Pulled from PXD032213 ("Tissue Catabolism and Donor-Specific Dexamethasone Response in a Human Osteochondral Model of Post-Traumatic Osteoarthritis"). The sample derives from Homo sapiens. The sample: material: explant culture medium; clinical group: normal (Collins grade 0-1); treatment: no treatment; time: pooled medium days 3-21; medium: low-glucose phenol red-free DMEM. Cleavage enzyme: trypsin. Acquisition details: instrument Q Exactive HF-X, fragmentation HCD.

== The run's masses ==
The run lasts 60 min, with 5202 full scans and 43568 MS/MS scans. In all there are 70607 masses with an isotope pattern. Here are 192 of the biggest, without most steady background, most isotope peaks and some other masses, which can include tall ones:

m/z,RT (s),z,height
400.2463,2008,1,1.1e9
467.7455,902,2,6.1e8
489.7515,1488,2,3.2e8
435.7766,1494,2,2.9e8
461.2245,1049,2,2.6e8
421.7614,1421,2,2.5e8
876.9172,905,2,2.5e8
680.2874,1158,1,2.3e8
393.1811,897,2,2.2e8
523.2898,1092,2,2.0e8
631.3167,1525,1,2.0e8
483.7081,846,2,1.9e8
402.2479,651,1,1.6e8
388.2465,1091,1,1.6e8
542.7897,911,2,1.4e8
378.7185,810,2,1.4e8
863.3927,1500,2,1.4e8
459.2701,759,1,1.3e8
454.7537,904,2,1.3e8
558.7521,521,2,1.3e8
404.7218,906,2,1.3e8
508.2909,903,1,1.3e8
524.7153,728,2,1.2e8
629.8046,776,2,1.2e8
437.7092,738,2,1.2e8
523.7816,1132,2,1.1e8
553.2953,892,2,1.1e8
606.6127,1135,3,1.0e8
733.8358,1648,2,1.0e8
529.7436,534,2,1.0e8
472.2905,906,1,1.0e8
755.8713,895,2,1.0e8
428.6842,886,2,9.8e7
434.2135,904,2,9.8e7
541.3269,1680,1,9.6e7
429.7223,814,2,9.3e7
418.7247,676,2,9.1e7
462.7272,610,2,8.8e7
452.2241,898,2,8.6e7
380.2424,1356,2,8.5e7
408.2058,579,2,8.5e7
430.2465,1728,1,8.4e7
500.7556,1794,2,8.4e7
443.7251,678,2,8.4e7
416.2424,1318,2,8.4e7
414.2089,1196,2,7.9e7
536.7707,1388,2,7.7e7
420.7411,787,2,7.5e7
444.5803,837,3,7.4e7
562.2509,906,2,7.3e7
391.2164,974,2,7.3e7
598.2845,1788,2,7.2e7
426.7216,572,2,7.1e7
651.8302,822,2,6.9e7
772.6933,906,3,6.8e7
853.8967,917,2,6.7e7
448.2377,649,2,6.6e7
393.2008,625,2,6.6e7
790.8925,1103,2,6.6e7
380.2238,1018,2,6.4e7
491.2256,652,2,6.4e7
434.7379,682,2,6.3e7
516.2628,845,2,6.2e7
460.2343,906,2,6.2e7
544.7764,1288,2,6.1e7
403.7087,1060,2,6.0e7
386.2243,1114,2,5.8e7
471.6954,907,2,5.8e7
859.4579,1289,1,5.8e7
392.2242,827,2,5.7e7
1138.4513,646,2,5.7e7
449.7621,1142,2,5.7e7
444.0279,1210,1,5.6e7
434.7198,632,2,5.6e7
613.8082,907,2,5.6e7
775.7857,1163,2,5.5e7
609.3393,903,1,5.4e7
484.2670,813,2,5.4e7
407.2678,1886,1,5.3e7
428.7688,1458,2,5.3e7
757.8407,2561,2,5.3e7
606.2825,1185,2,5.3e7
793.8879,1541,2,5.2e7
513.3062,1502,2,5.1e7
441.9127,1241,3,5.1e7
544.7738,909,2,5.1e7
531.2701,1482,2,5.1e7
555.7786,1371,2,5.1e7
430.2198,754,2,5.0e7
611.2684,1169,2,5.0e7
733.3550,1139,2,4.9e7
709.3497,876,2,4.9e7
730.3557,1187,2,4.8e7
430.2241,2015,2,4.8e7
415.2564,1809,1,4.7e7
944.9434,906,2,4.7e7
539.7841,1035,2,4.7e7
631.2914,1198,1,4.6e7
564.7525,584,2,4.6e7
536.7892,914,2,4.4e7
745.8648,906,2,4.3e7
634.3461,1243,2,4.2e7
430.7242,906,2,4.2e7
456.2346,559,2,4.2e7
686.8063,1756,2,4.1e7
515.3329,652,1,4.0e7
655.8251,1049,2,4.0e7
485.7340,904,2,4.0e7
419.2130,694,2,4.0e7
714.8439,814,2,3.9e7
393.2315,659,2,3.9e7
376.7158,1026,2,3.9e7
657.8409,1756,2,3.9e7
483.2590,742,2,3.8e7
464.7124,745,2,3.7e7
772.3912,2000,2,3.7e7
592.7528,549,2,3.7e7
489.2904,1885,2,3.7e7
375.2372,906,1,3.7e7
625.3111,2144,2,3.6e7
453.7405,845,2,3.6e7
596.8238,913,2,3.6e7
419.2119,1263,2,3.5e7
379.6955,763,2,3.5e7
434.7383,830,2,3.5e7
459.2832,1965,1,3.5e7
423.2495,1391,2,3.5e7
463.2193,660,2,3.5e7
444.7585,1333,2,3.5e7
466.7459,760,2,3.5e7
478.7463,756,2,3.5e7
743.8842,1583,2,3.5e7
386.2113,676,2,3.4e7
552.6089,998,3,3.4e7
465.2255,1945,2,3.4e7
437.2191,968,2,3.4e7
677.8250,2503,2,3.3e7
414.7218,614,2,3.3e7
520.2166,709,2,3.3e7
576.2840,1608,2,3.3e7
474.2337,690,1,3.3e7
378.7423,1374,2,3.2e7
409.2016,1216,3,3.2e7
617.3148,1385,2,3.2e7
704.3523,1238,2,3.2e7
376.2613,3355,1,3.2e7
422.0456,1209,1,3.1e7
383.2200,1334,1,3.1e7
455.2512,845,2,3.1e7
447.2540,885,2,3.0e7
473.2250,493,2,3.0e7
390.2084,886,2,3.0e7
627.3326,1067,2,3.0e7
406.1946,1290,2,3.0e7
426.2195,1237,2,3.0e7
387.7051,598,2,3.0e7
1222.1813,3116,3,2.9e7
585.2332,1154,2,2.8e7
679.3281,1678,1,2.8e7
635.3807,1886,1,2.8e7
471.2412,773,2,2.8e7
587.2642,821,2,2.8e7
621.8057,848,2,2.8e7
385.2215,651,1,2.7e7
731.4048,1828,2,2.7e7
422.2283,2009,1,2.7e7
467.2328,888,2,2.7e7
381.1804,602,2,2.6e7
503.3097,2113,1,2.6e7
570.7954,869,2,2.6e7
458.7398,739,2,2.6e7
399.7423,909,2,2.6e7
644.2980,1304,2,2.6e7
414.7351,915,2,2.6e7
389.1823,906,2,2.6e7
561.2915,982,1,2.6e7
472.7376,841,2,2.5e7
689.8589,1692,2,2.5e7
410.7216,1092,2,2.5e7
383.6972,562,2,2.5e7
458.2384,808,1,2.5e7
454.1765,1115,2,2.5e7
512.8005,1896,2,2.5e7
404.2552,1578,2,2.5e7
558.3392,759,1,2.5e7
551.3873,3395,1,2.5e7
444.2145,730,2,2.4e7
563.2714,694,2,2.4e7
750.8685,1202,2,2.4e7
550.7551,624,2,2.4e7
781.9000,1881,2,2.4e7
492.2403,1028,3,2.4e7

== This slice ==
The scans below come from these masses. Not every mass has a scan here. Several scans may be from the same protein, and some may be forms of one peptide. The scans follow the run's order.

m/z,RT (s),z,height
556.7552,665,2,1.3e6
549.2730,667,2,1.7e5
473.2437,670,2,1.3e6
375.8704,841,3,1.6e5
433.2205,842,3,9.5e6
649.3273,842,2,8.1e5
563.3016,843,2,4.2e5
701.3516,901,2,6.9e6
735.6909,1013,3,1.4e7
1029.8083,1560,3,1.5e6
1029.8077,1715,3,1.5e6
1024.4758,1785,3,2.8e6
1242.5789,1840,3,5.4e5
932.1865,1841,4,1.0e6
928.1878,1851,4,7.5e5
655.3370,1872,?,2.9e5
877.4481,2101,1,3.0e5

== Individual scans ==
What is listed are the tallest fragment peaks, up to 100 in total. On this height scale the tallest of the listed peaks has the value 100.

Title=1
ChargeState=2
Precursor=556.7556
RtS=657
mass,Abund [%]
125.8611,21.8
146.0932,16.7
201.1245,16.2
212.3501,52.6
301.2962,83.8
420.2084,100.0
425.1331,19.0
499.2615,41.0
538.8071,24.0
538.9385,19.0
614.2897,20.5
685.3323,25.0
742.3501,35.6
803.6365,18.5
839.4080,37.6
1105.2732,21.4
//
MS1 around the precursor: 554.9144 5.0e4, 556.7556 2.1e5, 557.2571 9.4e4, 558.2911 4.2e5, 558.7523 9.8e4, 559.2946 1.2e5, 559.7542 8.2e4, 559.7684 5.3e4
Candidate sequences:
- EGSPGADGPP(ox)GR (confidence 0.35)
From: Collagen alpha-1(II) chain (COL2A1, P02458), if the peptide is right
Ions assigned:
ion	m/z
y9^2+	420.2084
y5	499.2615
y6	614.2897
y7	685.3323
y8	742.3501
y9	839.4080

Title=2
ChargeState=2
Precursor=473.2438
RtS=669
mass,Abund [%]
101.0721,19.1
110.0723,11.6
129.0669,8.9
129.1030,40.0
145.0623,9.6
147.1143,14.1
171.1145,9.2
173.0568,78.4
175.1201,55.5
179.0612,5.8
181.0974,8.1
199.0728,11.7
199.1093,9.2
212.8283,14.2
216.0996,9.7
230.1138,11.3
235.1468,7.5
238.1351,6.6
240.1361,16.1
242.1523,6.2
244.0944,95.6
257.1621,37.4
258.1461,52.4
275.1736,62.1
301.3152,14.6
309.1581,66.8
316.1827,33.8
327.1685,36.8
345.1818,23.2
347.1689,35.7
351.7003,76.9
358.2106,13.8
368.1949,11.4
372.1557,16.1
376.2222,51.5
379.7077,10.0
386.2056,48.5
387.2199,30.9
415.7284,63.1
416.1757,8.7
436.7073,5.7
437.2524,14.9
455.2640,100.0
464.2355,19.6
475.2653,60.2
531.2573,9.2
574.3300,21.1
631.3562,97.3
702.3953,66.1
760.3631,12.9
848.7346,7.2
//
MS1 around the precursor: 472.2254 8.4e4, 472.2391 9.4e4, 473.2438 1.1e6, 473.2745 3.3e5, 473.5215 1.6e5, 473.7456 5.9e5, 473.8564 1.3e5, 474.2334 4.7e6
Candidate sequences:
- DGAAGVKGDR (confidence 0.99)
From: Collagen alpha-1(II) chain (COL2A1, P02458)
Ions assigned:
ion	m/z
internal GA-CO	101.0721
internal GA	129.0669
a2	145.0623
b2	173.0568
y1	175.1201
a3	216.0996
b3	244.0944
y6^2+	316.1827
y3	347.1689
y7^2+	351.7003
b5	372.1557
y8^2+	387.2199
y9^2+	415.7284
precursor-H2O^2+	464.2355
y4	475.2653
y5	574.3300
y6	631.3562
y7	702.3953

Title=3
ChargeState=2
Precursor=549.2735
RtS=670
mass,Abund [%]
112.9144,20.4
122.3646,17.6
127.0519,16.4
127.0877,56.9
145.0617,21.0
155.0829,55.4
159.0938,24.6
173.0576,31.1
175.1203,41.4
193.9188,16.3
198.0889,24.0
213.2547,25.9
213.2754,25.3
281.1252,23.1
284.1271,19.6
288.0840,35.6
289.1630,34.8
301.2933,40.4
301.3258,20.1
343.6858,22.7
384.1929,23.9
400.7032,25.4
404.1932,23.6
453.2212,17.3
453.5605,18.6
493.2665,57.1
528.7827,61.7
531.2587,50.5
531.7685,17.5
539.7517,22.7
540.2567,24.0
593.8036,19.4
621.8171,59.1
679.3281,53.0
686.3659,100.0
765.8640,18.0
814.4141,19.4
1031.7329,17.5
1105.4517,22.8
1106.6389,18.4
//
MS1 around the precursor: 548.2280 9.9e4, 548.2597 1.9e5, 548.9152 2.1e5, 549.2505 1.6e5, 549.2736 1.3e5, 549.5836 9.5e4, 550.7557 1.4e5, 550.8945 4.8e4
Candidate sequences:
- GPEGAPGKDGGR (confidence 0.99)
From: Collagen alpha-1(II) chain (COL2A1, P02458)
Ions assigned:
ion	m/z
a2	127.0877
b2	155.0829
y1	175.1203
b3	284.1271
y3	289.1630
y7^2+	343.6858
y4	404.1932
y7	686.3659

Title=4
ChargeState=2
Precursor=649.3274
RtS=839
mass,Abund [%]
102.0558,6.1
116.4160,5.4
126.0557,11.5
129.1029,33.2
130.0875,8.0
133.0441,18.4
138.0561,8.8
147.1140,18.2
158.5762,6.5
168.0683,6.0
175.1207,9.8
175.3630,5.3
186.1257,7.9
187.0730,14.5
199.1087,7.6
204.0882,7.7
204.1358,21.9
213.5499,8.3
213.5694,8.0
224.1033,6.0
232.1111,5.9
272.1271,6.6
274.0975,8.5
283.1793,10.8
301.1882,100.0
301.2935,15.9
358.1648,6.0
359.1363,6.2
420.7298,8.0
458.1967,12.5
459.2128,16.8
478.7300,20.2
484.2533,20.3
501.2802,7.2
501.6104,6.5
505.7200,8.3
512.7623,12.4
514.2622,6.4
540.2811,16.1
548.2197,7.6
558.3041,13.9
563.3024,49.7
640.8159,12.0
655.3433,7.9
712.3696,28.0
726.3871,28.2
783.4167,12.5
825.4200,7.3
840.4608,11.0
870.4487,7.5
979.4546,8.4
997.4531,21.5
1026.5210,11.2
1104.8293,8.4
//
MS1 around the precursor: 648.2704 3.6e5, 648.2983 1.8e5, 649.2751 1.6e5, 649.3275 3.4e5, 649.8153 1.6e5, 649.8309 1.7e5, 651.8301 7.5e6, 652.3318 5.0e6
Candidate sequences:
- GDVGEKGPEGAPGK (confidence 0.99)
From: Collagen alpha-1(II) chain (COL2A1, P02458)
Ions assigned:
ion	m/z
Imm-E	102.0558
y1-H2O	129.1029
y1-NH3	130.0875
y1	147.1140
y2-H2O	186.1257
y2	204.1358
b3	272.1271
y3-H2O	283.1793
y3	301.1882
y9^2+	420.7298
b5	458.1967
y6-H2O	540.2811
y6	558.3041
y12^2+	563.3024
precursor-NH3^2+	640.8159
y7	655.3433
y8	712.3696
y9	840.4608
b11-H2O	979.4546
b11	997.4531
y11	1026.5210
Likely interfering peptide: GESGPSGPAGPTGAR (2+), giving y1 175.1207, b2 187.0730, y5 501.2802, y8 726.3871, y9 783.4167, y10 870.4487

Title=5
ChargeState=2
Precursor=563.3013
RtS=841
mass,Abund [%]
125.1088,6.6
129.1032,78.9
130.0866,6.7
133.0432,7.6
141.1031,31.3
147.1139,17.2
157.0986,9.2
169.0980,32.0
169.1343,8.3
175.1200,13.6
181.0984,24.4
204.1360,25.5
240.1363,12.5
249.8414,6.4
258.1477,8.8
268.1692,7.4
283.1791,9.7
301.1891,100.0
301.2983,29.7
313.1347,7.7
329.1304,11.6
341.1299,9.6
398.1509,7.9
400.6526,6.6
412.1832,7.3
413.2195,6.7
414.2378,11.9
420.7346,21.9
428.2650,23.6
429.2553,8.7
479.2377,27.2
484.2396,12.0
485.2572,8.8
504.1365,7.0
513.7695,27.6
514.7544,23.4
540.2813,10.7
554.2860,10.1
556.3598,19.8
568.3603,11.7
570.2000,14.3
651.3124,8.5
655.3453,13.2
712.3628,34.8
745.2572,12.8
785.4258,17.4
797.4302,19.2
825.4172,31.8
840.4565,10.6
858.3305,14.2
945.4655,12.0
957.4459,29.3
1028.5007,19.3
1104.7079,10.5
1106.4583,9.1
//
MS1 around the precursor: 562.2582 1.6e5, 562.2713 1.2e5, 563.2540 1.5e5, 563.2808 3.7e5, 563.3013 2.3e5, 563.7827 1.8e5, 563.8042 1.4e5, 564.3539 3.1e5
Compared with scan 4, this peptide measures about 172.05 Da lighter. The two peak together, so the shorter may have broken off the longer in the ion source. Recurring here: scan 4's y1, y2, y3, y7, y8, y9 and y9^2+. Moved by the same mass: scan 4's b11 to 825.4172 (b9 here).
Candidate sequences:
- VGEKGPEGAPGK (confidence 0.99)
From: Collagen alpha-1(II) chain (COL2A1, P02458)
Ions assigned:
ion	m/z
a2	129.1032
y1-NH3	130.0866
internal AP-CO	141.1031
y1	147.1139
b2	157.0986
internal AP	169.0980
y2	204.1360
a3	258.1477
y3-H2O	283.1791
y3	301.1891
b4	414.2378
y9^2+	420.7346
y10^2+	485.2572
y11^2+	513.7695
y6-H2O	540.2813
y7	655.3453
y8	712.3628
a9	797.4302
b9	825.4172
y9	840.4565

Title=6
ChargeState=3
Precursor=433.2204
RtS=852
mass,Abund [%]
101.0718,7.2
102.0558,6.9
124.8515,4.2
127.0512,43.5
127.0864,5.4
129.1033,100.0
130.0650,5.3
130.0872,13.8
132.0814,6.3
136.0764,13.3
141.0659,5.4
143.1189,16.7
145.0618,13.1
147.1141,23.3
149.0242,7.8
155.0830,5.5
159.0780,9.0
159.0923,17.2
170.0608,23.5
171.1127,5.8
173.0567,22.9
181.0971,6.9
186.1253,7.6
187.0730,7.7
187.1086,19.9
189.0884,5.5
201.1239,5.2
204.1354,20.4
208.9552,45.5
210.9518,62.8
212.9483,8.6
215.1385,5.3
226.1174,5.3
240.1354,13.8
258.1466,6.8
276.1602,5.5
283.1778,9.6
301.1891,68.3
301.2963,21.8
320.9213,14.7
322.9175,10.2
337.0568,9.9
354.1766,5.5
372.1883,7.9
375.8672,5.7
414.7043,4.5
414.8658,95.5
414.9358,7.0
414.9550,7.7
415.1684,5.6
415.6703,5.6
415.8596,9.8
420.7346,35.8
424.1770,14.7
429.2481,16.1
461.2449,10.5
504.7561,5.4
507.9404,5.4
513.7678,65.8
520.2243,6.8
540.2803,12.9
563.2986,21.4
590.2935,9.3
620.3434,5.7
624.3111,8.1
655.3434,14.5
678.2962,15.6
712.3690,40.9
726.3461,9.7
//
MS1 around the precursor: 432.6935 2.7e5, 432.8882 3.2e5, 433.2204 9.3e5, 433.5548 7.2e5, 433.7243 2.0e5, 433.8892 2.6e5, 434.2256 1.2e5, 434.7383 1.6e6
Same neutral mass as scan 4, at another charge and at about the same time. The peaks in common include that scan's y1, y2, y3, y7, y8, y9^2+ and y12^2+.
Candidate sequences:
- GDVGEKGPEGAPGK (confidence 0.99)
From: Collagen alpha-1(II) chain (COL2A1, P02458)
Ions assigned:
ion	m/z
Imm-E	102.0558
y1-H2O	129.1033
y1-NH3	130.0872
a2	145.0618
y1	147.1141
b2	173.0567
y2-H2O	186.1253
y2-NH3	187.1086
y2	204.1354
internal GAP	226.1174
y3-H2O	283.1778
y3	301.1891
internal GEKG	372.1883
y12^3+	375.8672
y9^2+	420.7346
y5	429.2481
y11^2+	513.7678
y6-H2O	540.2803
y12^2+	563.2986
y7	655.3434
y8	712.3690

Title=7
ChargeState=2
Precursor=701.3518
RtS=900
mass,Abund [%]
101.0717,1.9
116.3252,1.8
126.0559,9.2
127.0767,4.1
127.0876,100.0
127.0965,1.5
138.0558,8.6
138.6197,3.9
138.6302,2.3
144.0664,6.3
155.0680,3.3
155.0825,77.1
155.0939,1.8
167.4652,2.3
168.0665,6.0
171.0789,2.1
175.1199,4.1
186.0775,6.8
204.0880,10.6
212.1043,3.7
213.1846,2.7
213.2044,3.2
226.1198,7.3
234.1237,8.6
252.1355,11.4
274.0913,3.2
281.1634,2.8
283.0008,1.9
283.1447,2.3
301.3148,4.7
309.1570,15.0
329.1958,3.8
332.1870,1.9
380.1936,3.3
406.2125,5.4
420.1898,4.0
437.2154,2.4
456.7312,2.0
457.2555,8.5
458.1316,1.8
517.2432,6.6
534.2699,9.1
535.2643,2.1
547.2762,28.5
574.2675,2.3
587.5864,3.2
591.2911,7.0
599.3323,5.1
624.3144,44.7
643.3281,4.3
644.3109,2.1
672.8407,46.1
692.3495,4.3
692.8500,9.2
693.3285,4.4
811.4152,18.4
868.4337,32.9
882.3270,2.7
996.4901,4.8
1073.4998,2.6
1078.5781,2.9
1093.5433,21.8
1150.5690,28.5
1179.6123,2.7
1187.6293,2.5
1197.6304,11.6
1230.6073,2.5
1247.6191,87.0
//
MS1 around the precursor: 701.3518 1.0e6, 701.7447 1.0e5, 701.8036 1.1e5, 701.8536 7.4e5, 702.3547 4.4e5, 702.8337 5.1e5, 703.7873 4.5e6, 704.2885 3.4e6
Candidate sequences:
- GPPGPQGPAGEQGPR (confidence 0.99)
From: Collagen alpha-1(II) chain (COL2A1, P02458)
Ions assigned:
ion	m/z
Imm-Q	101.0717
a2	127.0876
b2	155.0825
y1	175.1199
internal PQ	226.1198
b3-H2O	234.1237
b3	252.1355
a4	281.1634
internal GPQ	283.1447
b4	309.1570
y3	329.1958
internal PGPQ	380.1936
b5	406.2125
internal PGPQG	437.2154
y4	457.2555
b6-NH3	517.2432
b6	534.2699
b6 M+1	535.2643
y11^2+	547.2762
b7-NH3	574.2675
b7	591.2911
y13^2+	624.3144
y14^2+	672.8407
precursor-H2O^2+	692.3495
y8	811.4152
y9	868.4337
y10	996.4901
b12	1073.4998
y11	1093.5433
y12	1150.5690
y13-NH3	1230.6073
y13	1247.6191

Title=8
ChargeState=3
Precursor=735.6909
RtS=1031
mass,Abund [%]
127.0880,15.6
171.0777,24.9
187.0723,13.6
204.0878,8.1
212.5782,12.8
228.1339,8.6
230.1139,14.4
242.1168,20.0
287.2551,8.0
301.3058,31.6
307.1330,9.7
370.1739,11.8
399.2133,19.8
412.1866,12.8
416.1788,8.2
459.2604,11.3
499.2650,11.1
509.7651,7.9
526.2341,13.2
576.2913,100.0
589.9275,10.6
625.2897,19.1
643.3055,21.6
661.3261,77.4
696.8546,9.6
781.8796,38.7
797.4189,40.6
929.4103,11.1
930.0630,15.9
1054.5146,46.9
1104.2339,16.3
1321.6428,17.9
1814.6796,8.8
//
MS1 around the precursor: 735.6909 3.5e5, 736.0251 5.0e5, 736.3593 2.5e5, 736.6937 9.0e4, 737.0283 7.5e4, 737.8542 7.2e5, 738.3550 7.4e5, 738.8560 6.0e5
Candidate sequences:
- GETGAVGAP(ox)GAP(ox)GPP(ox)GSP(ox)GPAGPTGK (confidence 0.35)
From: Collagen alpha-1(II) chain (COL2A1, P02458), if the peptide is right
Ions assigned:
ion	m/z
internal P(ox)G	171.0777
b2	187.0723
internal GAV	228.1339
internal TGA	230.1139
internal GAP(ox)	242.1168
y9^2+	399.2133
internal P(ox)GAP(ox)G	412.1866
b5	416.1788
y5	459.2604
y13^2+	576.2913
b8	643.3055
y15^2+	661.3261
y18^2+	781.8796
y9	797.4189

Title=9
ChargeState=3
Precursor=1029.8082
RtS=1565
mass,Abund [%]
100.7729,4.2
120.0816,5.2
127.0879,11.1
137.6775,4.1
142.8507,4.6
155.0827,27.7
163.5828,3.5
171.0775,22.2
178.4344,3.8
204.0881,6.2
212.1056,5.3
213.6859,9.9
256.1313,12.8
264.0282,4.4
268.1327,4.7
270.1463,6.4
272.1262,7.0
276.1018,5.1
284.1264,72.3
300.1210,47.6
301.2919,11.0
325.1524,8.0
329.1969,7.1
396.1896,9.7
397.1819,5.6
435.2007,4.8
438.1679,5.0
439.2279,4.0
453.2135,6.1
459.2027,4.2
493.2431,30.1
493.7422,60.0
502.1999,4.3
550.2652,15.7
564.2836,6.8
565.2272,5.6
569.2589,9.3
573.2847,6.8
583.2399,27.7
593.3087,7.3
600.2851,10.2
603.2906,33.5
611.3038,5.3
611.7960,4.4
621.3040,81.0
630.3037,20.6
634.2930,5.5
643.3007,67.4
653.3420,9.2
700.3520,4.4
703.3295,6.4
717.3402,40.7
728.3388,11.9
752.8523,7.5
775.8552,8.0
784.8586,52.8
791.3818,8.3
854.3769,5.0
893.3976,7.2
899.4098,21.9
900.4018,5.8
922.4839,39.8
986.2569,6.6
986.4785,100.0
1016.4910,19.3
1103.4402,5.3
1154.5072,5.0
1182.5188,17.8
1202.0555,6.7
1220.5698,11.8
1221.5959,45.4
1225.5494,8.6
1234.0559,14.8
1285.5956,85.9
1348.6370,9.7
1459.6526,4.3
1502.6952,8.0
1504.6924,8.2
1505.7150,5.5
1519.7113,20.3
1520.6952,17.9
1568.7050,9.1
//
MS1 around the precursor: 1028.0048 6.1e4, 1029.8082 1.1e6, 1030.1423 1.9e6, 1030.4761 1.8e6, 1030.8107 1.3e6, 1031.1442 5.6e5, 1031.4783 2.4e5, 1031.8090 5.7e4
Candidate sequences:
- GPP(ox)GPAGAP(ox)GPQGFQGNPGEP(ox)GEP(ox)GVSGPM(ox)GPR (confidence 0.50)
- GPP(ox)GPAGAP(ox)GPQGFQGNPGEP(ox)GEP(ox)GVSGP(ox)MGPR (confidence 0.15)
The fragments leave the site open.
From: Collagen alpha-1(II) chain (COL2A1, P02458), if the peptide is right
Ions assigned for the leading candidate:
ion	m/z
Imm-F	120.0816
a2	127.0879
b2	155.0827
internal P(ox)G	171.0775
internal NP	212.1056
b3	268.1327
internal P(ox)GV	270.1463
internal PGE	284.1264
internal GEP(ox)	300.1210
b4	325.1524
y3	329.1969
internal P(ox)GPQ	396.1896
internal QGNP	397.1819
internal P(ox)GPQG	453.2135
y4-NH3	459.2027
b6	493.2431
y10^2+	493.7422
b7	550.2652
internal P(ox)GEP(ox)GV	569.2589
y5	573.2847
internal PGEP(ox)GE	583.2399
a8	593.3087
internal P(ox)GPQGF	600.2851
b8-H2O	603.2906
y13-CH4SO^2+	611.3038
y13-CH4SO^2+ M+1	611.7960
b8	621.3040
y6	630.3037
y13-H2O^2+	634.2930
y13^2+	643.3007
y7-CH4SO	653.3420
y7	717.3402
y16-CH4SO^2+	752.8523
y16-H2O^2+	775.8552
y16^2+	784.8586
y10-CH4SO	922.4839
y10	986.4785
b12	1016.4910
y25-CH4SO^2+	1202.0555
b14	1220.5698
y13-CH4SO	1221.5959
y25-NH3^2+	1225.5494
y25^2+	1234.0559
y13	1285.5956
b15	1348.6370
y16-CH4SO	1504.6924
y16-CH4SO M+1	1505.7150
b17	1519.7113
b17 M+1	1520.6952
y16	1568.7050

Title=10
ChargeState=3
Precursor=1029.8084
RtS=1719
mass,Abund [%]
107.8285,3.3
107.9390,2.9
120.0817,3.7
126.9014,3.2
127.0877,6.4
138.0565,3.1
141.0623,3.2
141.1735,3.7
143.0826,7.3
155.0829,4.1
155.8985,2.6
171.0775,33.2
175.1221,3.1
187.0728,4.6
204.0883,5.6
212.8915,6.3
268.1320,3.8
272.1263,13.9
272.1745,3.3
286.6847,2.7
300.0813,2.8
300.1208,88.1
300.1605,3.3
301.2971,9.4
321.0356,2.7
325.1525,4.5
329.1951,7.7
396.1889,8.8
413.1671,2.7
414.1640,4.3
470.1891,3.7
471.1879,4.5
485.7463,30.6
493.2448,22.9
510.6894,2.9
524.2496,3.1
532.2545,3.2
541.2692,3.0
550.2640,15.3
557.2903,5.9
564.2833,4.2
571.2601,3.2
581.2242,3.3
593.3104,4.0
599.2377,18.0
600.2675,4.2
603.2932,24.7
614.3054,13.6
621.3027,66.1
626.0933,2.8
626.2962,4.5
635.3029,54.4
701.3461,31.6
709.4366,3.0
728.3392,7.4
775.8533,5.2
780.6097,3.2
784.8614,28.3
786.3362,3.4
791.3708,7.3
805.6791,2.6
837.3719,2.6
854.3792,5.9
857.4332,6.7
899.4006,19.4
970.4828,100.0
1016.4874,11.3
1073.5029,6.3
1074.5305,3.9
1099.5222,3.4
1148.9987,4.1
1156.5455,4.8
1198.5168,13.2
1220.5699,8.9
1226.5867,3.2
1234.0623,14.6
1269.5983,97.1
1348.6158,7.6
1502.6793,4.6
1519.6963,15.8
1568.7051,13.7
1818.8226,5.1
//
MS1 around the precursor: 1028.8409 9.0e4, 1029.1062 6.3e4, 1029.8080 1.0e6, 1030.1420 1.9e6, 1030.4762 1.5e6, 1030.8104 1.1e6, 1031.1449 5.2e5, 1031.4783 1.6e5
Candidate sequences:
- GPP(ox)GPAGAP(ox)GPQGFQGNP(ox)GEP(ox)GEP(ox)GVSGPMGPR (confidence 0.70)
From: Collagen alpha-1(II) chain (COL2A1, P02458), if the peptide is right
Ions assigned:
ion	m/z
Imm-F	120.0817
a2	127.0877
internal P(ox)G-CO	143.0826
b2	155.0829
internal P(ox)G	171.0775
y1	175.1221
internal GE	187.0728
b3	268.1320
y2	272.1745
internal P(ox)GE	300.1208
b4	325.1525
y3	329.1951
internal P(ox)GPQ	396.1889
internal P(ox)GEP(ox)	413.1671
internal NP(ox)GE	414.1640
internal P(ox)GEP(ox)G	470.1891
y10^2+	485.7463
b6	493.2448
b7-H2O	532.2545
y11-H2O^2+	541.2692
b7	550.2640
y5	557.2903
a8	593.3104
internal P(ox)GEP(ox)GE	599.2377
b8-H2O	603.2932
y6	614.3054
b8	621.3027
y13-H2O^2+	626.2962
y13^2+	635.3029
y7	701.3461
y15^2+	728.3392
y16-H2O^2+	775.8533
y16^2+	784.8614
b10	791.3708
y9	857.4332
y10	970.4828
b12	1016.4874
b13	1073.5029
y11	1099.5222
y12	1156.5455
b14	1220.5699
y25^2+	1234.0623
y13	1269.5983
b15	1348.6158
b17-NH3	1502.6793
b17	1519.6963
y16	1568.7051
b20	1818.8226

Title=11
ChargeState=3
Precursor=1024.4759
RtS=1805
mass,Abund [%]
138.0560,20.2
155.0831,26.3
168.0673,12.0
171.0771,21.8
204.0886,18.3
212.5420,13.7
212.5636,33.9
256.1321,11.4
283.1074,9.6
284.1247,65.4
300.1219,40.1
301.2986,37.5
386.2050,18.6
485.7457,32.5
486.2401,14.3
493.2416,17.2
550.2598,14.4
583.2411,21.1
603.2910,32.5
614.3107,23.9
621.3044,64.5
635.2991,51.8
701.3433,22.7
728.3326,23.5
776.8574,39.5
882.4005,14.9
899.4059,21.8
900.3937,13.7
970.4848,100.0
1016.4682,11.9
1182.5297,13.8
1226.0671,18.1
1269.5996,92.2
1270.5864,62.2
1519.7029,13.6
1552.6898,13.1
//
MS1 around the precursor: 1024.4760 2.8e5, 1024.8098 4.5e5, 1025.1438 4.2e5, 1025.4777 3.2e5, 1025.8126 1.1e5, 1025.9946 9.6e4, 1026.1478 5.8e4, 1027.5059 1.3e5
Candidate sequences:
- GPP(ox)GPAGAP(ox)GPQGFQGNPGEP(ox)GEP(ox)GVSGPMGPR (confidence 0.35)
From: Collagen alpha-1(II) chain (COL2A1, P02458), if the peptide is right
Ions assigned:
ion	m/z
b2	155.0831
internal P(ox)G	171.0771
internal PGE	284.1247
internal GEP(ox)	300.1219
y10^2+	485.7457
y10^2+ M+1	486.2401
b6	493.2416
b7	550.2598
internal PGEP(ox)GE	583.2411
b8-H2O	603.2910
y6	614.3107
b8	621.3044
y13^2+	635.2991
y7	701.3433
y15^2+	728.3326
y16^2+	776.8574
y10	970.4848
b12	1016.4682
y25^2+	1226.0671
y13	1269.5996
y13 M+1	1270.5864
b17	1519.7029
y16	1552.6898

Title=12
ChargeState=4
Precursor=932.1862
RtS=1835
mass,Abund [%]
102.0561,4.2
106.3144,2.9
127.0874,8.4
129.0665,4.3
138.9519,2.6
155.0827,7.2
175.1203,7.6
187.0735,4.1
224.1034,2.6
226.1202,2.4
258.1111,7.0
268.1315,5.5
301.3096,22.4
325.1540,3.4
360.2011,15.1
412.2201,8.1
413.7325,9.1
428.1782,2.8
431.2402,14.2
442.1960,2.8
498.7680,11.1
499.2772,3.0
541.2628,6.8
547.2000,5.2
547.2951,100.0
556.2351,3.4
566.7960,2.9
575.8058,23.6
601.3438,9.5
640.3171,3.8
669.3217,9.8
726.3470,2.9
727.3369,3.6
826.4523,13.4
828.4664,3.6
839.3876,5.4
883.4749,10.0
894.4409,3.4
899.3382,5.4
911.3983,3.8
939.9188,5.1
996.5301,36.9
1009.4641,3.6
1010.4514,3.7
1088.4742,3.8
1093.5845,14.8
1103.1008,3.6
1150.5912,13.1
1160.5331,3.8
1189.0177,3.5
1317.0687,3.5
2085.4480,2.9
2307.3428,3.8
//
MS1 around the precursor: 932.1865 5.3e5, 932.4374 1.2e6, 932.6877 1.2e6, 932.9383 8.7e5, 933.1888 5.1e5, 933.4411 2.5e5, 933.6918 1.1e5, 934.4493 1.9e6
Candidate sequences:
- AGEP(ox)GLQGPAGP(ox)P(ox)GEKGEP(ox)GDDGPSGAEGPP(ox)GPQGLAGQR (confidence 0.30)
- AGEP(ox)GLQGPAGPP(ox)GEKGEP(ox)GDDGP(ox)SGAEGPP(ox)GPQGLAGQR (confidence 0.05)
The fragments leave the site open.
From: Collagen alpha-1(II) chain (COL2A1, P02458), if the peptide is right
Ions assigned for the leading candidate:
ion	m/z
Imm-E	102.0561
internal GP-CO	127.0874
b2	129.0665
internal GP	155.0827
y1	175.1203
internal GE	187.0735
internal PQ	226.1202
b3	258.1111
internal GPP(ox)	268.1315
internal GPP(ox)G	325.1540
y3	360.2011
internal P(ox)GLQ	412.2201
y8^2+	413.7325
b5	428.1782
y4	431.2402
internal PSGAE	442.1960
y10^2+	498.7680
y10^2+ M+1	499.2772
b6	541.2628
y11^2+	547.2951
y12^2+	575.8058
y6	601.3438
y13^2+	640.3171
b7	669.3217
b8	726.3470
y8	826.4523
b18^2+	839.3876
y9	883.4749
b10	894.4409
y20^2+	939.9188
y10	996.5301
y11	1093.5845
y12	1150.5912
b13-NH3	1160.5331
b29^2+	1317.0687

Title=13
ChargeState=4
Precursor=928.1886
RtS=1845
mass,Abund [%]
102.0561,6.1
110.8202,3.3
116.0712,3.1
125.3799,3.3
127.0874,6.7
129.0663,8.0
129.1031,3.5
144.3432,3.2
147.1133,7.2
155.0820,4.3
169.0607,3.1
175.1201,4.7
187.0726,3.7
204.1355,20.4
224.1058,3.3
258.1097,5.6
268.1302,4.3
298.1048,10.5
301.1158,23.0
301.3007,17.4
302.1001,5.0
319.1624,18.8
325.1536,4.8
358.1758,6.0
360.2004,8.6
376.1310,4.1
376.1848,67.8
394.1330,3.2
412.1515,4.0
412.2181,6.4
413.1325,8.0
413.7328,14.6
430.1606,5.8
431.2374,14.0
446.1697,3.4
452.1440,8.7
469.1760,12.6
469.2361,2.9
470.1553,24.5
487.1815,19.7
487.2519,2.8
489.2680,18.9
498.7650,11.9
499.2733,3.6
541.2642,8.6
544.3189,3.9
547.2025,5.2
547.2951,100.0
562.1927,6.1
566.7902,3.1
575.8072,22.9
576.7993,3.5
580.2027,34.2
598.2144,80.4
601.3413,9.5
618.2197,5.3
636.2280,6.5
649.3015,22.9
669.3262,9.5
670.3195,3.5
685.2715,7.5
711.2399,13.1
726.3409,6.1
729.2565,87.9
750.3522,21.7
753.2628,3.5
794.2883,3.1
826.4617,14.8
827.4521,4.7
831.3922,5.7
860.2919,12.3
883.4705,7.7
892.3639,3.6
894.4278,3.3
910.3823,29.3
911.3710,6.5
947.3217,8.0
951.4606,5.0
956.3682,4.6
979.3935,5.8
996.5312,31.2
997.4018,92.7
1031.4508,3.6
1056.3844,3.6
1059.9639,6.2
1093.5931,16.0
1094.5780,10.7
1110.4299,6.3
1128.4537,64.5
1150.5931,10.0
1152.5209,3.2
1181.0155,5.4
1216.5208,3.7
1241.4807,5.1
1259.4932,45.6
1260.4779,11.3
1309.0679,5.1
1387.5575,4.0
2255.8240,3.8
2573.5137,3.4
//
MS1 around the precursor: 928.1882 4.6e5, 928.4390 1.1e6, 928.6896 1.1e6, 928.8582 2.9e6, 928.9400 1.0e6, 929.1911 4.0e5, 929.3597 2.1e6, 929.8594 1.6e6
Candidate sequences:
- AGEP(ox)GLQGPAGPP(ox)GEKGEP(ox)GDDGPSGAEGPP(ox)GPQGLAGQR (confidence 0.70)
From: Collagen alpha-1(II) chain (COL2A1, P02458), if the peptide is right
Ions assigned:
ion	m/z
Imm-E	102.0561
b2	129.0663
y1	175.1201
b3	258.1097
internal GPP(ox)	268.1302
internal GPP(ox)G	325.1536
y3	360.2004
internal P(ox)GLQ	412.2181
y8^2+	413.7328
y4	431.2374
internal P(ox)GLQG	469.2361
y10^2+	498.7650
y10^2+ M+1	499.2733
b6	541.2642
y5	544.3189
y11^2+	547.2951
y12^2+	575.8072
y6	601.3413
b7	669.3262
b7 M+1	670.3195
b8	726.3409
y8	826.4617
y8 M+1	827.4521
b18^2+	831.3922
y9	883.4705
b10	894.4278
b11	951.4606
y10	996.5312
b22^2+	1031.4508
b23^2+	1059.9639
y11	1093.5931
y11 M+1	1094.5780
y12	1150.5931
b29^2+	1309.0679

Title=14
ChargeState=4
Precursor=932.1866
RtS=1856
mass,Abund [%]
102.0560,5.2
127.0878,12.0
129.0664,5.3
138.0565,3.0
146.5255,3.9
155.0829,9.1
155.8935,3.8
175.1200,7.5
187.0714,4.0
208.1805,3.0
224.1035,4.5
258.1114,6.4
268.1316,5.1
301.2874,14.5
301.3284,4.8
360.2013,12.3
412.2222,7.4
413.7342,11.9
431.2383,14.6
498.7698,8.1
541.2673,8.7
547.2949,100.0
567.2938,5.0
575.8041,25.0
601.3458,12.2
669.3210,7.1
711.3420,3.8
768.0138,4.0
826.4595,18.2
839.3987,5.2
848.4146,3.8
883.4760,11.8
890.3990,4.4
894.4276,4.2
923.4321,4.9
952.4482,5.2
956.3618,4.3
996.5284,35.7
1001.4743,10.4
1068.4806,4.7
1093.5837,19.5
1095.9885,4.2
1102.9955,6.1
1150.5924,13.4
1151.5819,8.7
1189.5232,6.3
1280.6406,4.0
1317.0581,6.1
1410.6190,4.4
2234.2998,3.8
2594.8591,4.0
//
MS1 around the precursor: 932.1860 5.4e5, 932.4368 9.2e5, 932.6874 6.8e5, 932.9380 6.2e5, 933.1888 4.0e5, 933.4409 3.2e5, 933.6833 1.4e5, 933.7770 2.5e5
Candidate sequences:
- AGEP(ox)GLQGPAGP(ox)P(ox)GEKGEP(ox)GDDGPSGAEGPP(ox)GPQGLAGQR (confidence 0.25)
- AGEP(ox)GLQGPAGPP(ox)GEKGEP(ox)GDDGP(ox)SGAEGPP(ox)GPQGLAGQR (confidence 0.10)
The fragments leave the site open.
From: Collagen alpha-1(II) chain (COL2A1, P02458), if the peptide is right
Ions assigned for the leading candidate:
ion	m/z
Imm-E	102.0560
internal GP-CO	127.0878
b2	129.0664
internal GP	155.0829
y1	175.1200
internal GE	187.0714
b3	258.1114
internal GPP(ox)	268.1316
y3	360.2013
internal P(ox)GLQ	412.2222
y8^2+	413.7342
y4	431.2383
y10^2+	498.7698
b6	541.2673
y11^2+	547.2949
y12-NH3^2+	567.2938
y12^2+	575.8041
y6	601.3458
b7	669.3210
y8	826.4595
b18^2+	839.3987
y9	883.4760
b10	894.4276
y10	996.5284
y11	1093.5837
y12	1150.5924
y12 M+1	1151.5819
b29^2+	1317.0581

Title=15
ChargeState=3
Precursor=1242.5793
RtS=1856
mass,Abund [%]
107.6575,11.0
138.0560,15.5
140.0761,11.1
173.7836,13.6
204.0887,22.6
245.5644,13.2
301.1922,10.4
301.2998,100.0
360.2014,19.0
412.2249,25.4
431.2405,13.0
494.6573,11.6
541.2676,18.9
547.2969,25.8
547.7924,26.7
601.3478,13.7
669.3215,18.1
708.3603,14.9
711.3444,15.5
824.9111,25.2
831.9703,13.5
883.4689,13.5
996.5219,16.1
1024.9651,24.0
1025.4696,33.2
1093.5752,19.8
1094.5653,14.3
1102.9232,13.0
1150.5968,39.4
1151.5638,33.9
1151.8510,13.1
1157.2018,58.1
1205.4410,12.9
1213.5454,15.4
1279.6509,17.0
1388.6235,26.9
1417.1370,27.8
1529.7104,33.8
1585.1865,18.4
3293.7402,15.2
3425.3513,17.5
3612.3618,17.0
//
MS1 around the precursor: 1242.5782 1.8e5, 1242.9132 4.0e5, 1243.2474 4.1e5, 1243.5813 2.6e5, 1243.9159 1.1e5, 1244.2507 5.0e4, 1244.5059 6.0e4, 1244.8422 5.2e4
Candidate sequences:
- AGEP(ox)GLQGP(ox)AGPP(ox)GEKGEP(ox)GDDGPSGAEGPP(ox)GPQGLAGQR (confidence 0.15)
- AGEP(ox)GLQGPAGP(ox)P(ox)GEKGEP(ox)GDDGPSGAEGPP(ox)GPQGLAGQR (confidence 0.15)
The fragments leave the site open.
From: Collagen alpha-1(II) chain (COL2A1, P02458), if the peptide is right
Ions assigned for the leading candidate:
ion	m/z
y3	360.2014
internal P(ox)GLQ	412.2249
y4	431.2405
b6	541.2676
y11^2+	547.2969
y11^2+ M+1	547.7924
y6	601.3478
b7	669.3215
y18^2+	824.9111
y9	883.4689
y10	996.5219
y22^2+	1024.9651
y22^2+ M+1	1025.4696
y11	1093.5752
y11 M+1	1094.5653
y12	1150.5968
y13	1279.6509

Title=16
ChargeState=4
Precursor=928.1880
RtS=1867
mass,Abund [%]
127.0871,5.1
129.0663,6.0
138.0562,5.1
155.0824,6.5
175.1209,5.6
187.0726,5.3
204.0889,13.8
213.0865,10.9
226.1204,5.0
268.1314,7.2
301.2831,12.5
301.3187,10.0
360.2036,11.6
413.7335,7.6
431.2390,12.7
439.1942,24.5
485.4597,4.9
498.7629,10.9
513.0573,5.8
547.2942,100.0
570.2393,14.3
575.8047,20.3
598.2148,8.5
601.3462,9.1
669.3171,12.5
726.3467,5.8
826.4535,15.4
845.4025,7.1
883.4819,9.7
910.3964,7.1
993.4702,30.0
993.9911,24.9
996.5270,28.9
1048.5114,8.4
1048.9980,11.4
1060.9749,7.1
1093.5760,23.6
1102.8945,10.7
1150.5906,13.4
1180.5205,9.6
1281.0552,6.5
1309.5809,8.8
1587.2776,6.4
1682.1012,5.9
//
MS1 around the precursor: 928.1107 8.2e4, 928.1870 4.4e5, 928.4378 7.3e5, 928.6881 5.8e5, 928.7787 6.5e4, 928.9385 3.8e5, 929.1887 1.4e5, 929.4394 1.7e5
Candidate sequences:
- AGEP(ox)GLQGPAGPP(ox)GEKGEP(ox)GDDGPSGAEGPP(ox)GPQGLAGQR (confidence 0.25)
From: Collagen alpha-1(II) chain (COL2A1, P02458), if the peptide is right
Ions assigned:
ion	m/z
internal GP-CO	127.0871
b2	129.0663
internal GP	155.0824
y1	175.1209
internal GE	187.0726
internal PQ	226.1204
internal GPP(ox)	268.1314
y3	360.2036
y8^2+	413.7335
y4	431.2390
y10^2+	498.7629
y11^2+	547.2942
y12^2+	575.8047
y6	601.3462
b7	669.3171
b8	726.3467
y8	826.4535
y9	883.4819
y10	996.5270
b12	1048.5114
y11	1093.5760
y12	1150.5906
b26^2+	1180.5205

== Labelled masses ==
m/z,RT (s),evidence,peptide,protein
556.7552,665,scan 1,EGSPGADGPP(ox)GR (only a guess),"COL2A1, if the peptide is right"
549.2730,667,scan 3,GPEGAPGKDGGR,COL2A1
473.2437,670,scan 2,DGAAGVKGDR,COL2A1
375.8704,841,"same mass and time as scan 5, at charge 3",VGEKGPEGAPGK,COL2A1
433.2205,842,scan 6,GDVGEKGPEGAPGK,COL2A1
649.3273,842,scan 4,GDVGEKGPEGAPGK,COL2A1
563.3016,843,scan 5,VGEKGPEGAPGK,COL2A1
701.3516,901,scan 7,GPPGPQGPAGEQGPR,COL2A1
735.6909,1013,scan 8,GETGAVGAP(ox)GAP(ox)GPP(ox)GSP(ox)GPAGPTGK (only a guess),"COL2A1, if the peptide is right"
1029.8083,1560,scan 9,GPP(ox)GPAGAP(ox)GPQGFQGNPGEP(ox)GEP(ox)GVSGPM(ox)GPR (uncertain),"COL2A1, if the peptide is right"
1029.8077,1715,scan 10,GPP(ox)GPAGAP(ox)GPQGFQGNP(ox)GEP(ox)GEP(ox)GVSGPMGPR (uncertain),"COL2A1, if the peptide is right"
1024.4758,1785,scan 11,GPP(ox)GPAGAP(ox)GPQGFQGNPGEP(ox)GEP(ox)GVSGPMGPR (only a guess),"COL2A1, if the peptide is right"
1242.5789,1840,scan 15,AGEP(ox)GLQGP(ox)AGPP(ox)GEKGEP(ox)GDDGPSGAEGPP(ox)GPQGLAGQR (only a guess),"COL2A1, if the peptide is right"
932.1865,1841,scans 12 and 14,AGEP(ox)GLQGPAGP(ox)P(ox)GEKGEP(ox)GDDGPSGAEGPP(ox)GPQGLAGQR (only a guess),"COL2A1, if the peptide is right"
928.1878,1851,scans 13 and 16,AGEP(ox)GLQGPAGPP(ox)GEKGEP(ox)GDDGPSGAEGPP(ox)GPQGLAGQR (uncertain),"COL2A1, if the peptide is right"
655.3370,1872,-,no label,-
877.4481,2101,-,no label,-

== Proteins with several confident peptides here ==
- Scans 2, 3, 4, 5, 6 and 7: 5 peptides of Collagen alpha-1(II) chain (COL2A1, P02458). These scans cover residues 120-134, 768-785 and 1049-1058 of its 1487 residues. Scans 1, 8, 9, 10, 11, 12, 13, 14, 15 and 16 may belong here too.